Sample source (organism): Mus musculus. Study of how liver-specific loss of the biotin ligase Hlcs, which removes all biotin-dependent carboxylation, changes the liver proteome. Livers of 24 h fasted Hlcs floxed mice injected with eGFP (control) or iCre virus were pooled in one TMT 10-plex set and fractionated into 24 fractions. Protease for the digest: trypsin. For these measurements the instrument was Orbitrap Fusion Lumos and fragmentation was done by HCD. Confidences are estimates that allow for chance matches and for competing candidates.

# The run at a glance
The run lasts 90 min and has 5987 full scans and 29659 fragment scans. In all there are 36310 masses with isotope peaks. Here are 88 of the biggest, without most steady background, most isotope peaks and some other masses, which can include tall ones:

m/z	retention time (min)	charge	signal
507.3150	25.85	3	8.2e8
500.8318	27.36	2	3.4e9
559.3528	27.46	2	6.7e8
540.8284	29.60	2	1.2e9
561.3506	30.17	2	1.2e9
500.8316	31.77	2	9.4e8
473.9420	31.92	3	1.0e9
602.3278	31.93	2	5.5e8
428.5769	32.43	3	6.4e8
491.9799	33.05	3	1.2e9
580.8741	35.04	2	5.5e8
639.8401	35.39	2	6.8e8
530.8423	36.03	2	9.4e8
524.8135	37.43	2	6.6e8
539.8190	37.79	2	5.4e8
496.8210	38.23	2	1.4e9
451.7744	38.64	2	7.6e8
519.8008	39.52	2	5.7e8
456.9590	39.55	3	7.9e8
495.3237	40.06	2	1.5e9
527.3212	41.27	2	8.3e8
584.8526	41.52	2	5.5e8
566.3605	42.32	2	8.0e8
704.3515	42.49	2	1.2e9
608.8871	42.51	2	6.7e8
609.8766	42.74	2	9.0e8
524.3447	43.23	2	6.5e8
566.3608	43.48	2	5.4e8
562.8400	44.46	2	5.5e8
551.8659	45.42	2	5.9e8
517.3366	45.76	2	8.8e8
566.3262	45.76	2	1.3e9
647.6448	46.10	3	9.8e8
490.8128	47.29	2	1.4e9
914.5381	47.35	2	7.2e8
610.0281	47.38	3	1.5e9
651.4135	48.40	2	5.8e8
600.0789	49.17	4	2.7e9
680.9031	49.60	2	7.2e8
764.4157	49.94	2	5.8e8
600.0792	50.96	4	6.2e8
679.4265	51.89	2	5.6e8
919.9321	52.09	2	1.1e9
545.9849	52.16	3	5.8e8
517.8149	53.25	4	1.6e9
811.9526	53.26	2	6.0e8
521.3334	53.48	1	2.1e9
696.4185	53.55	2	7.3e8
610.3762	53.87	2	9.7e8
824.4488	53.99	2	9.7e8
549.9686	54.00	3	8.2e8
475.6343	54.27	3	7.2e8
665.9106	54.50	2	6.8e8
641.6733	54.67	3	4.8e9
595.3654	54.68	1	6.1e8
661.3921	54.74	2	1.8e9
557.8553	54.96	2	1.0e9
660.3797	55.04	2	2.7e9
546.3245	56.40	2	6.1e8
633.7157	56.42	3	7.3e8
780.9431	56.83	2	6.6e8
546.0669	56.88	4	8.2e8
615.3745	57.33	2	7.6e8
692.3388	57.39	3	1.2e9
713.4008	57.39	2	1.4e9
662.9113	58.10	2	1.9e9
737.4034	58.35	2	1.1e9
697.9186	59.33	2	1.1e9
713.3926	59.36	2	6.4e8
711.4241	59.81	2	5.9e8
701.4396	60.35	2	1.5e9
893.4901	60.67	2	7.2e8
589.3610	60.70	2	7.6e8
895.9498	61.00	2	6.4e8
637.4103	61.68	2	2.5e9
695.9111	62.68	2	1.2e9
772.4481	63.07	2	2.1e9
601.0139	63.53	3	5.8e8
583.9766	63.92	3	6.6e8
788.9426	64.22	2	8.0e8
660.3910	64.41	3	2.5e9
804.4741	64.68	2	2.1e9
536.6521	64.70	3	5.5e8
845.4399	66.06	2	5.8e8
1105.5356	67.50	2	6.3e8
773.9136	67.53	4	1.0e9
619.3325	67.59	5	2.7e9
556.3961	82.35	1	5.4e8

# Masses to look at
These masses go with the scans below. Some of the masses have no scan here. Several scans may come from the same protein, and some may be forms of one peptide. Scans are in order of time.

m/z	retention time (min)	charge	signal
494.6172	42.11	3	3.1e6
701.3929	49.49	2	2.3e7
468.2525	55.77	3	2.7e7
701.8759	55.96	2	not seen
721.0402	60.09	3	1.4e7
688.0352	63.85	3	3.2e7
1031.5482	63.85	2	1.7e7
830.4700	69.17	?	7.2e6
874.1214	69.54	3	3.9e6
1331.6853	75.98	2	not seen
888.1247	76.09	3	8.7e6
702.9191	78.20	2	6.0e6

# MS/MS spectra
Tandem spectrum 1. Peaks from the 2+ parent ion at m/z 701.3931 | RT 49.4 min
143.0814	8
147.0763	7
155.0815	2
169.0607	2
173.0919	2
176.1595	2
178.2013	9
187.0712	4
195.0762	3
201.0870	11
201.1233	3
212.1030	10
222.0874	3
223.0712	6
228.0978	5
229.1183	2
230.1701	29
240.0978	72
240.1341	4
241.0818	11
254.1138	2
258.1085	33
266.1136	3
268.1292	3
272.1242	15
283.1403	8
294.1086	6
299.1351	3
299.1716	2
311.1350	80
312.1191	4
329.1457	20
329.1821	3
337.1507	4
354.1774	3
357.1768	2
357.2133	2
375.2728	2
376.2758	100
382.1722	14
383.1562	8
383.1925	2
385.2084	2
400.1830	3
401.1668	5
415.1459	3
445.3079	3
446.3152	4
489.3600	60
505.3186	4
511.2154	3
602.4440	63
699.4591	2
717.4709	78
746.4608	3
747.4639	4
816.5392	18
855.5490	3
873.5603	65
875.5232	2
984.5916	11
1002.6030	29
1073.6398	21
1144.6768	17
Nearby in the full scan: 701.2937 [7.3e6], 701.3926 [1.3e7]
Best match: EQAAEGVDLIK(+229.16) 99%
What each peak is:
- y1+, 376.2758
- y2+, 489.3600
- y3+, 602.4440
- y4+, 717.4709
- y5+, 816.5392
- y6+, 873.5603
- y7+, 1002.6030
- y8+, 1073.6398
- y9+, 1144.6768
- b2+, 258.1085
- b3+, 329.1457
- b4+, 400.1830
- y4-H2O+, 699.4591
- y6-H2O+, 855.5490
- y7-H2O+, 984.5916
- b2-H2O+, 240.0978
- b2-NH3+, 241.0818
- b3-H2O+, 311.1350
- b3-NH3+, 312.1191
- b4-H2O+, 382.1722
- b4-NH3+, 383.1562
- b5-H2O+, 511.2154
- internal AA, 143.0814
- internal EG-H2O, 169.0607
- internal AE-CO, 173.0919
- internal EG, 187.0712
- internal AE, 201.0870
- internal DL-CO, 201.1233
- internal DL, 229.1183
- internal AAE-H2O, 254.1138
- internal AAE, 272.1242
- internal AEGV, 357.1768
- internal GVDL, 385.2084
- internal EGVD, 401.1668
- whole tag, 230.1701

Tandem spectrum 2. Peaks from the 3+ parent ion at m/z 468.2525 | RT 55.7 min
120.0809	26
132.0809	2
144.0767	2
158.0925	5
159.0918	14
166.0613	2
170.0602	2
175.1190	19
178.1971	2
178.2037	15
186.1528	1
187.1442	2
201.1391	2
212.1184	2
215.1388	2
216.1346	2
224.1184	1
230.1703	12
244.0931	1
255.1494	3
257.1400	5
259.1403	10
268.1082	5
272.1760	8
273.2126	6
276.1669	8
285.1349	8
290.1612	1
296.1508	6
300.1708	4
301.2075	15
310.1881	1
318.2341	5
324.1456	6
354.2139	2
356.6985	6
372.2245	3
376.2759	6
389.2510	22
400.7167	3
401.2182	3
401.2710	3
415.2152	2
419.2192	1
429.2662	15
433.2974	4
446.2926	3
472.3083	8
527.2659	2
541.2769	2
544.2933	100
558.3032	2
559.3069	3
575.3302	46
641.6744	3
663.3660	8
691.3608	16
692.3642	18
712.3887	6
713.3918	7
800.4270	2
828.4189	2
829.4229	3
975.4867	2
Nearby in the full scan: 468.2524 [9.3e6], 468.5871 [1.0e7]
Best match: (+229.16)-AQDFHWLTR 99%
What each peak is:
- y1+, 175.1190
- y2+, 276.1669
- y3+, 389.2510
- y4+, 575.3302
- y5+, 712.3887
- y5++, 356.6985
- b1+, 301.2075
- b2+, 429.2662
- b3+, 544.2933
- b4+, 691.3608
- b5+, 828.4189
- y1-NH3+, 158.0925
- y2-NH3+, 259.1403
- y3-NH3+, 372.2245
- y4-NH3+, 558.3032
- b3-NH3+, 527.2659
- a1+, 273.2126
- a2+, 401.2710
- a4+, 663.3660
- a5+, 800.4270
- internal LT-CO, 187.1442
- internal LT, 215.1388
- internal QD, 244.0931
- internal FH-CO, 257.1400
- internal WL-CO, 272.1760
- internal FH, 285.1349
- internal HW-CO, 296.1508
- internal WL, 300.1708
- internal HW, 324.1456
- internal WLT, 401.2182
- imm(F), 120.0809
- imm(W), 159.0918
- whole tag, 230.1703

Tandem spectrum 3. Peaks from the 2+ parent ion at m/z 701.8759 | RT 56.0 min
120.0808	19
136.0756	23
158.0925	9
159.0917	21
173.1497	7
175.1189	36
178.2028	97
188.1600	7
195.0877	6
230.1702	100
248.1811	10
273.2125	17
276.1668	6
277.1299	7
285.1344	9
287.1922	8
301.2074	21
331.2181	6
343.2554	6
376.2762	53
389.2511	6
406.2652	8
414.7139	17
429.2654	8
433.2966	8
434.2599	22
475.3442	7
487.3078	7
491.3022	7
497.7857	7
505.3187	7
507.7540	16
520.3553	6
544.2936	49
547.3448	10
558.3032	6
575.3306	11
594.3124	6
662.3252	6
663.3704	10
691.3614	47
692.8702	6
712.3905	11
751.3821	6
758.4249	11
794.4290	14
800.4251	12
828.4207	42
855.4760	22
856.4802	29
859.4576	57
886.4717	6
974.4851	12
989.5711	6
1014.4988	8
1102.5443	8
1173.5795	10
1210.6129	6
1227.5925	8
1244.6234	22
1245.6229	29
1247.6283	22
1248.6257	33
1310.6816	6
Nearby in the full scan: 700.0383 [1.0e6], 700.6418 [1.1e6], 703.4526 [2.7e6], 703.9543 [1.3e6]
Same neutral mass as scan 2, at another charge and at about the same time. Recurring here: that scan's b3+, b4+, b5+, y1+, y2+, y3+, y4+ and y5+.
Best match: (+229.16)-AQDFHWLTR 99%
What each peak is:
- y1+, 175.1189
- y2+, 276.1668
- y3+, 389.2511
- y4+, 575.3306
- y5+, 712.3905
- y6+, 859.4576
- y7+, 974.4851
- y8+, 1102.5443
- b1+, 301.2074
- b2+, 429.2654
- b3+, 544.2936
- b4+, 691.3614
- b5+, 828.4207
- b5++, 414.7139
- b6+, 1014.4988
- b6++, 507.7540
- y1-NH3+, 158.0925
- y4-NH3+, 558.3032
- b8-H2O+, 1210.6129
- a1+, 273.2125
- a4+, 663.3704
- a5+, 800.4251
- parent-H2O++, 692.8702
- imm(F), 120.0808
- imm(W), 159.0917
- whole tag, 230.1702

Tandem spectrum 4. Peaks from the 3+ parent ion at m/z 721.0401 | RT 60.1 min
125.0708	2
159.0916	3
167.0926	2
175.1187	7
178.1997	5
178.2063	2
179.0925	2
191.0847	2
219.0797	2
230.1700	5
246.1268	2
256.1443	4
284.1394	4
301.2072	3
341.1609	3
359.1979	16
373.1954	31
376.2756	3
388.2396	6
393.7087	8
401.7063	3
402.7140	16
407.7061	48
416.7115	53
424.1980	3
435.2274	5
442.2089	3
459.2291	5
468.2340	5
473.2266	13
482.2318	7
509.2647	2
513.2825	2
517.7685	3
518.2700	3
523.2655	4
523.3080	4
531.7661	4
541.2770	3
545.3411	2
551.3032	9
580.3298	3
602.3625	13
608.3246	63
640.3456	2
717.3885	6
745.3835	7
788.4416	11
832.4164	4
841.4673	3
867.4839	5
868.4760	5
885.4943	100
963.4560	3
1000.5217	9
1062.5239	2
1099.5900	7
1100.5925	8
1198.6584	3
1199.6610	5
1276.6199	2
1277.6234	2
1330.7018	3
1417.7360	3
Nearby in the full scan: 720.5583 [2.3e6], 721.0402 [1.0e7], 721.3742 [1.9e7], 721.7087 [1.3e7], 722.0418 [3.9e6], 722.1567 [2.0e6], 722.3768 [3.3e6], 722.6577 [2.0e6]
Best match: (+229.16)-ASYGHSMVVDPWGTVVAR 99%
What each peak is:
- y1+, 175.1187
- y5+, 545.3411
- y6+, 602.3625
- y7+, 788.4416
- y8+, 885.4943
- y9+, 1000.5217
- y10+, 1099.5900
- y11+, 1198.6584
- b1+, 301.2072
- b2+, 388.2396
- b3+, 551.3032
- b4+, 608.3246
- b5+, 745.3835
- b5++, 373.1954
- b6+, 832.4164
- b6++, 416.7115
- b7+, 963.4560
- b7++, 482.2318
- b8+, 1062.5239
- b8++, 531.7661
- b10+, 1276.6199
- y8-H2O+, 867.4839
- y8-NH3+, 868.4760
- b6-H2O++, 407.7061
- b7-H2O++, 473.2266
- a3+, 523.3080
- a4+, 580.3298
- a5+, 717.3885
- internal SM-CO, 191.0847
- internal SM, 219.0797
- internal PW-CO, 256.1443
- internal PW, 284.1394
- internal PWG, 341.1609
- internal PWGT, 442.2089
- internal PWGTV, 541.2770
- internal PWGTVV, 640.3456
- imm(W), 159.0916
- whole tag, 230.1700
- y10+ iso1, 1100.5925
- b10+ iso1, 1277.6234

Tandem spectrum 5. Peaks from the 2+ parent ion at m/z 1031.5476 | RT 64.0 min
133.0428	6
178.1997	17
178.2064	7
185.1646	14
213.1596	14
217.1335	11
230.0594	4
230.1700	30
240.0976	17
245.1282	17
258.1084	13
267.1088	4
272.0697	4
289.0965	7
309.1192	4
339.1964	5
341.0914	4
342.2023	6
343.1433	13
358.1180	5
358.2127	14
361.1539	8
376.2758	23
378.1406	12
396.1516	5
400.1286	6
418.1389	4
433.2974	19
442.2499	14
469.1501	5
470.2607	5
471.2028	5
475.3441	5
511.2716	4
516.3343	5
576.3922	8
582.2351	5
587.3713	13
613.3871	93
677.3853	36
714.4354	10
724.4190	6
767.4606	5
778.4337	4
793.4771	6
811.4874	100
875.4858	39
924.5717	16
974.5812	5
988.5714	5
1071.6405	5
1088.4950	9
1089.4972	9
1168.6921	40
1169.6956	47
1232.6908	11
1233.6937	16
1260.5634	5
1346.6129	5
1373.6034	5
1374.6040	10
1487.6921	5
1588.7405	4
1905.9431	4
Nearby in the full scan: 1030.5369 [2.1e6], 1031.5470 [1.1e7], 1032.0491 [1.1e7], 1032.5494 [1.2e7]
Best match: LVEQC(+57.02)SLPFLPTPM(+15.99)GK(+229.16) 98%
What each peak is:
- y1+, 376.2758
- y2+, 433.2974
- y4+, 677.3853
- y5+, 778.4337
- y6+, 875.4858
- y7+, 988.5714
- y9+, 1232.6908
- b2+, 213.1596
- b3+, 342.2023
- b4+, 470.2607
- y3-CH4SO+, 516.3343
- y4-CH4SO+, 613.3871
- y5-CH4SO+, 714.4354
- y6-CH4SO+, 811.4874
- y7-CH4SO+, 924.5717
- y8-CH4SO+, 1071.6405
- y9-CH4SO+, 1168.6921
- a2+, 185.1646
- internal C(+57.02)SL-H2O, 343.1433
- internal LPF, 358.2127
- internal C(+57.02)SL, 361.1539
- internal EQC(+57.02)-H2O, 400.1286
- internal EQC(+57.02), 418.1389
- imm(C(cam)), 133.0428
- whole tag, 230.1700
- y9-CH4SO+ iso1, 1169.6956
- y9+ iso1, 1233.6937

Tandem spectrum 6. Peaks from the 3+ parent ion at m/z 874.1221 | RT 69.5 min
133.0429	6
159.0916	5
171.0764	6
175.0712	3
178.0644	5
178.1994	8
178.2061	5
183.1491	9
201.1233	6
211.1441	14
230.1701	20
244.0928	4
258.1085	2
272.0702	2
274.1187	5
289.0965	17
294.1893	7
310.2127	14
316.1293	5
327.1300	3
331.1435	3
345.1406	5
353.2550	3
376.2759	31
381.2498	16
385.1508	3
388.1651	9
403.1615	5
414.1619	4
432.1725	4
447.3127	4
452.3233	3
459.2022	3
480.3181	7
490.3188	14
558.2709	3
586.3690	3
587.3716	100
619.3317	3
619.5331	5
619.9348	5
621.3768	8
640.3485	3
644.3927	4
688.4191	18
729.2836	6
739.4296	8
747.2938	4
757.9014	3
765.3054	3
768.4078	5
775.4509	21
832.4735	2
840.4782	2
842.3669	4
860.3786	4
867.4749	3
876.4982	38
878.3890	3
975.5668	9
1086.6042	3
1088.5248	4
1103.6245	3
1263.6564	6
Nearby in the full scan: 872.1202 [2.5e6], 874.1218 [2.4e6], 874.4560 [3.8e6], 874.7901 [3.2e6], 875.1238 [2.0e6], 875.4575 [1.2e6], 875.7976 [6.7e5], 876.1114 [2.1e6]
Best match: SSSTSWELPLVAVC(+57.02)QVTSTPNK(+229.16) 99%
What each peak is:
- y1+, 376.2759
- y2+, 490.3188
- y3+, 587.3716
- y3++, 294.1893
- y4+, 688.4191
- y5+, 775.4509
- y6+, 876.4982
- y7+, 975.5668
- y8+, 1103.6245
- y9+, 1263.6564
- b2+, 175.0712
- b7+, 765.3054
- b8+, 878.3890
- b10+, 1088.5248
- y8-NH3+, 1086.6042
- b3-H2O+, 244.0928
- b4-H2O+, 345.1406
- b5-H2O+, 432.1725
- b7-H2O+, 747.2938
- b8-H2O+, 860.3786
- internal LP-CO, 183.1491
- internal VT, 201.1233
- internal LP, 211.1441
- internal SW, 274.1187
- internal C(+57.02)Q, 289.0965
- internal PLV, 310.2127
- internal WE, 316.1293
- internal AVC(+57.02), 331.1435
- internal PLVA, 381.2498
- internal SWE-H2O, 385.1508
- internal VC(+57.02)Q, 388.1651
- internal SWE, 403.1615
- internal AVC(+57.02)Q, 459.2022
- internal PLVAV, 480.3181
- internal PLVAVC(+57.02), 640.3485
- imm(C(cam)), 133.0429
- imm(W), 159.0916
- whole tag, 230.1701

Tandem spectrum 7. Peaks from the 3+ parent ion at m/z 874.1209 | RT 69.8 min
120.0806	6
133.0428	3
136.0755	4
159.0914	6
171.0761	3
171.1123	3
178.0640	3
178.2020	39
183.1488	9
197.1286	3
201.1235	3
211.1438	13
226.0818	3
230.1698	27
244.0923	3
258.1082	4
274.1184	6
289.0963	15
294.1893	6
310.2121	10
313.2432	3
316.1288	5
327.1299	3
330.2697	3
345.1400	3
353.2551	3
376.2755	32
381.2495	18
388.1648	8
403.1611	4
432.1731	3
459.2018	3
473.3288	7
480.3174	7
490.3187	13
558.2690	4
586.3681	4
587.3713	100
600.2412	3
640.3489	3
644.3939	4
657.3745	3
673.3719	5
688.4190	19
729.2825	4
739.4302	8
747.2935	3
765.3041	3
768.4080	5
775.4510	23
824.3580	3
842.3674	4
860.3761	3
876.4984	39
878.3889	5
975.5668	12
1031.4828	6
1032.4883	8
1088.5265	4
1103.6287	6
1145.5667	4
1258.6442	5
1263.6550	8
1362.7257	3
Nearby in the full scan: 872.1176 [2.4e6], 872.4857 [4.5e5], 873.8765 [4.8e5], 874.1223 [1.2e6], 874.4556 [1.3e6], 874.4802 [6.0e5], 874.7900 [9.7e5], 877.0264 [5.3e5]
Same precursor as scan 6 and at about the same time. The peaks in common include scan 6's y3+, y3++, y4+, y5+, y6+, y7+, y8+ and y9+.
Best match: SSSTSWELPLVAVC(+57.02)QVTSTPNK(+229.16) 99%
What each peak is:
- y1+, 376.2755
- y2+, 490.3187
- y3+, 587.3713
- y3++, 294.1893
- y4+, 688.4190
- y5+, 775.4510
- y6+, 876.4984
- y7+, 975.5668
- y8+, 1103.6287
- y9+, 1263.6550
- y10+, 1362.7257
- b7+, 765.3041
- b8+, 878.3889
- b10+, 1088.5265
- b3-H2O+, 244.0923
- b4-H2O+, 345.1400
- b5-H2O+, 432.1731
- b7-H2O+, 747.2935
- b8-H2O+, 860.3761
- internal VA, 171.1123
- internal LP-CO, 183.1488
- internal VT, 201.1235
- internal LP, 211.1438
- internal SW, 274.1184
- internal C(+57.02)Q, 289.0963
- internal PLV, 310.2121
- internal WE, 316.1288
- internal PLVA, 381.2495
- internal VC(+57.02)Q, 388.1648
- internal SWE, 403.1611
- internal AVC(+57.02)Q, 459.2018
- internal PLVAV, 480.3174
- internal PLVAVC(+57.02), 640.3489
- imm(C(cam)), 133.0428
- imm(W), 159.0914
- whole tag, 230.1698

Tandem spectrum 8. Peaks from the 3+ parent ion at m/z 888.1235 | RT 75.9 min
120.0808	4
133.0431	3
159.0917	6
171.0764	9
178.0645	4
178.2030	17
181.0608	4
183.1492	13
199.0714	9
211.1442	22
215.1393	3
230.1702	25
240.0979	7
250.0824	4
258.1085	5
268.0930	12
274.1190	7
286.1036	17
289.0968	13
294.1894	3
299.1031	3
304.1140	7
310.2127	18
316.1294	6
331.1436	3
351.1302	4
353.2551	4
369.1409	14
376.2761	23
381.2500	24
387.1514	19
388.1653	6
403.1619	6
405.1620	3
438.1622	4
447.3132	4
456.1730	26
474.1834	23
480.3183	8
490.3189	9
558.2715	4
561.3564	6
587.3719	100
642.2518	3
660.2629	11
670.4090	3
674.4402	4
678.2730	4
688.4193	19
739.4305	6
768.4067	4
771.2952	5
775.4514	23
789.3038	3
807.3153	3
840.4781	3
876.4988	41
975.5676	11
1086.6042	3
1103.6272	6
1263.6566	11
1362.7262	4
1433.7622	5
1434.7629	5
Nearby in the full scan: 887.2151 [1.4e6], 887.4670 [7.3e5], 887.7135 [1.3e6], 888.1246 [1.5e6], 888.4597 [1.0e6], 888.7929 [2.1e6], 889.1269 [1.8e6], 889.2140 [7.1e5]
Against scan 6, the neutral mass is about 42.00 Da heavier. Shared peaks include that scan's y3+, y3++, y4+, y5+, y6+, y7+, y8+ and y9+. Shifted by that mass: scan 6's b7+ to 807.3153.
Best match: (+42.01)-SSSTSWELPLVAVC(+57.02)QVTSTPNK(+229.16) 99%
What each peak is:
- y1+, 376.2761
- y2+, 490.3189
- y3+, 587.3719
- y3++, 294.1894
- y4+, 688.4193
- y5+, 775.4514
- y6+, 876.4988
- y7+, 975.5676
- y8+, 1103.6272
- y9+, 1263.6566
- y10+, 1362.7262
- y11+, 1433.7622
- b3+, 304.1140
- b4+, 405.1620
- b6+, 678.2730
- b7+, 807.3153
- y4-H2O+, 670.4090
- y8-NH3+, 1086.6042
- b2-H2O+, 199.0714
- b3-H2O+, 286.1036
- b4-H2O+, 387.1514
- b5-H2O+, 474.1834
- b6-H2O+, 660.2629
- b7-H2O+, 789.3038
- internal LP-CO, 183.1492
- internal LP, 211.1442
- internal SW, 274.1190
- internal C(+57.02)Q, 289.0968
- internal PLV, 310.2127
- internal WE, 316.1294
- internal AVC(+57.02), 331.1436
- internal PLVA, 381.2500
- internal VC(+57.02)Q, 388.1653
- internal SWE, 403.1619
- internal PLVAV, 480.3183
- imm(C(cam)), 133.0431
- imm(W), 159.0917
- whole tag, 230.1702
- y11+ iso1, 1434.7629

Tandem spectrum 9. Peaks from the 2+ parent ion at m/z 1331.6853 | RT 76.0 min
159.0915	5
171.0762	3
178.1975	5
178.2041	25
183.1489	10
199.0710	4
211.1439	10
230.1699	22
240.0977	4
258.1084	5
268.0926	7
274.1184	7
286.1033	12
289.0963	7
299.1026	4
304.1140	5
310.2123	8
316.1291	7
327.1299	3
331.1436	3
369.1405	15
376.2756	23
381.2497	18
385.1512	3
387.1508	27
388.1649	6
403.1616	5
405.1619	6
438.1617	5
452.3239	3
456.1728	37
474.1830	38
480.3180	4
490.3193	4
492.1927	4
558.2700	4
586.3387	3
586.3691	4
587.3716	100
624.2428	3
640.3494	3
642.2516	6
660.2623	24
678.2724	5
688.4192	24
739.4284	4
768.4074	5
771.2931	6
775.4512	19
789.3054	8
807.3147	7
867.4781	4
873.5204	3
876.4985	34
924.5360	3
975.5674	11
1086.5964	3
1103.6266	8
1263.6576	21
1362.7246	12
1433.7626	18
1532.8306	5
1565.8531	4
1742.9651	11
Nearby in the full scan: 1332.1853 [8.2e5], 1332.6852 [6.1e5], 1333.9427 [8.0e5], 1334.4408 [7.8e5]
Same neutral mass as scan 8, at another charge and at about the same time. Shared peaks include that scan's y4+, y5+, y6+, y7+, y8+, y9+, y10+ and y11+.
Best match: (+42.01)-SSSTSWELPLVAVC(+57.02)QVTSTPNK(+229.16) 99%
What each peak is:
- y1+, 376.2756
- y2+, 490.3193
- y3+, 587.3716
- y4+, 688.4192
- y5+, 775.4512
- y6+, 876.4985
- y7+, 975.5674
- y8+, 1103.6266
- y9+, 1263.6576
- y10+, 1362.7246
- y11+, 1433.7626
- y12+, 1532.8306
- y14+, 1742.9651
- b3+, 304.1140
- b4+, 405.1619
- b5+, 492.1927
- b6+, 678.2724
- b7+, 807.3147
- y8-NH3+, 1086.5964
- b2-H2O+, 199.0710
- b3-H2O+, 286.1033
- b4-H2O+, 387.1508
- b5-H2O+, 474.1830
- b6-H2O+, 660.2623
- b7-H2O+, 789.3054
- internal LP-CO, 183.1489
- internal LP, 211.1439
- internal SW, 274.1184
- internal C(+57.02)Q, 289.0963
- internal PLV, 310.2123
- internal WE, 316.1291
- internal AVC(+57.02), 331.1436
- internal PLVA, 381.2497
- internal SWE-H2O, 385.1512
- internal VC(+57.02)Q, 388.1649
- internal SWE, 403.1616
- internal PLVAV, 480.3180
- internal PLVAVC(+57.02), 640.3494
- imm(W), 159.0915
- whole tag, 230.1699

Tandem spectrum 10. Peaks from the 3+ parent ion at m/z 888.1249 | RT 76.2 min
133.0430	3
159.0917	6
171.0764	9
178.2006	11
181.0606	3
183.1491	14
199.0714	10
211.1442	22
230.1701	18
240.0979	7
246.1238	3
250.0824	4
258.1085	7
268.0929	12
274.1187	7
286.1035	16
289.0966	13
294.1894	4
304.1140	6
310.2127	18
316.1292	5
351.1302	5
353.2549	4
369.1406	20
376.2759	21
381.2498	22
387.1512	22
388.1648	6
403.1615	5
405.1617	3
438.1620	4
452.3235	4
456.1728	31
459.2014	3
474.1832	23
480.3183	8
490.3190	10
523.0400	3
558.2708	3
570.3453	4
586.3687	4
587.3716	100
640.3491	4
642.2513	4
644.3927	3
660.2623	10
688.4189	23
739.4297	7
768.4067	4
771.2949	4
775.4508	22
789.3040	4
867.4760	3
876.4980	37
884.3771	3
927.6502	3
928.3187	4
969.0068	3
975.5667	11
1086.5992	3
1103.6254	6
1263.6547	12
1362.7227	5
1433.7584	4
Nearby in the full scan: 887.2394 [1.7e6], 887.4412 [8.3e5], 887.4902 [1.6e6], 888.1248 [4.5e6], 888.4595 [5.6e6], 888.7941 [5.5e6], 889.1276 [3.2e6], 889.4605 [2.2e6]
The same neutral mass as scan 9, in a different charge state and at about the same time. Recurring here: scan 9's y4+, y5+, y6+, y7+, y8+, y9+, y10+ and y11+.
Best match: (+42.01)-SSSTSWELPLVAVC(+57.02)QVTSTPNK(+229.16) 99%
What each peak is:
- y1+, 376.2759
- y2+, 490.3190
- y3+, 587.3716
- y3++, 294.1894
- y4+, 688.4189
- y5+, 775.4508
- y6+, 876.4980
- y7+, 975.5667
- y8+, 1103.6254
- y9+, 1263.6547
- y10+, 1362.7227
- y11+, 1433.7584
- b3+, 304.1140
- b4+, 405.1617
- y3-NH3+, 570.3453
- y8-NH3+, 1086.5992
- b2-H2O+, 199.0714
- b3-H2O+, 286.1035
- b4-H2O+, 387.1512
- b5-H2O+, 474.1832
- b6-H2O+, 660.2623
- b7-H2O+, 789.3040
- internal LP-CO, 183.1491
- internal LP, 211.1442
- internal SW-CO, 246.1238
- internal SW, 274.1187
- internal C(+57.02)Q, 289.0966
- internal PLV, 310.2127
- internal WE, 316.1292
- internal PLVA, 381.2498
- internal VC(+57.02)Q, 388.1648
- internal SWE, 403.1615
- internal AVC(+57.02)Q, 459.2014
- internal PLVAV, 480.3183
- internal PLVAVC(+57.02), 640.3491
- imm(C(cam)), 133.0430
- imm(W), 159.0917
- whole tag, 230.1701

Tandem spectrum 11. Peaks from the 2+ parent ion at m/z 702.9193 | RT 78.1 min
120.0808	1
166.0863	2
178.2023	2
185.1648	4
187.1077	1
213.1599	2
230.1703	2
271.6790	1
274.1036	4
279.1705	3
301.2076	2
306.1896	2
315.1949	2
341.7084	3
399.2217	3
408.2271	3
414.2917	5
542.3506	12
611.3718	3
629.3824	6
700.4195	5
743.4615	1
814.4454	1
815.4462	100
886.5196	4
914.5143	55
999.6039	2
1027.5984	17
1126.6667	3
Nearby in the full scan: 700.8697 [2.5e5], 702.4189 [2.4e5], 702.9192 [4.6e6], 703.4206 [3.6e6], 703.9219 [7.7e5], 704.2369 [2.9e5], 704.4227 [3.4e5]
Best match: (+229.16)-ALQSADVIVLF 99%
What each peak is:
- y1+, 166.0863
- y2+, 279.1705
- b1+, 301.2076
- b2+, 414.2917
- b3+, 542.3506
- b4+, 629.3824
- b5+, 700.4195
- b6+, 815.4462
- b7+, 914.5143
- b8+, 1027.5984
- b9+, 1126.6667
- b4-H2O+, 611.3718
- a7+, 886.5196
- a8+, 999.6039
- internal VI-CO, 185.1648
- internal VI, 213.1599
- internal SAD, 274.1036
- internal ADVI, 399.2217
- imm(F), 120.0808
- whole tag, 230.1703

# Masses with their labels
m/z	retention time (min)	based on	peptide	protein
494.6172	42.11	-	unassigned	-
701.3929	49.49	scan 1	EQAAEGVDLIK(+229.16)	Mrps22
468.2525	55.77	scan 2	(+229.16)-AQDFHWLTR	Hacl1
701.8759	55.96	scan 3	(+229.16)-AQDFHWLTR	Hacl1
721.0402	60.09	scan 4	(+229.16)-ASYGHSMVVDPWGTVVAR	Nit1
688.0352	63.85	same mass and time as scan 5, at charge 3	LVEQC(+57.02)SLPFLPTPM(+15.99)GK(+229.16)	Hacl1
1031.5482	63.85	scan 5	LVEQC(+57.02)SLPFLPTPM(+15.99)GK(+229.16)	Hacl1
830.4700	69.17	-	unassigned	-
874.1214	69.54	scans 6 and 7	SSSTSWELPLVAVC(+57.02)QVTSTPNK(+229.16)	Nit1
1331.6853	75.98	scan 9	(+42.01)-SSSTSWELPLVAVC(+57.02)QVTSTPNK(+229.16)	Nit1
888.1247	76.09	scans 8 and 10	(+42.01)-SSSTSWELPLVAVC(+57.02)QVTSTPNK(+229.16)	Nit1
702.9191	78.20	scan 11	(+229.16)-ALQSADVIVLF	Hacl1

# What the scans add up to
- Scans 2, 3, 5 and 11: 3 peptides of 2-hydroxyacyl-CoA lyase 1 (Hacl1, Q9QXE0). These scans cover residues 239-254, 272-282 and 570-578 of its 581 residues.
- Scans 4, 6, 7, 8, 9 and 10: 2 peptides of Deaminated glutathione amidase (Nit1, Q8VDK1). These scans cover residues 35-56 and 263-280 of its 323 residues.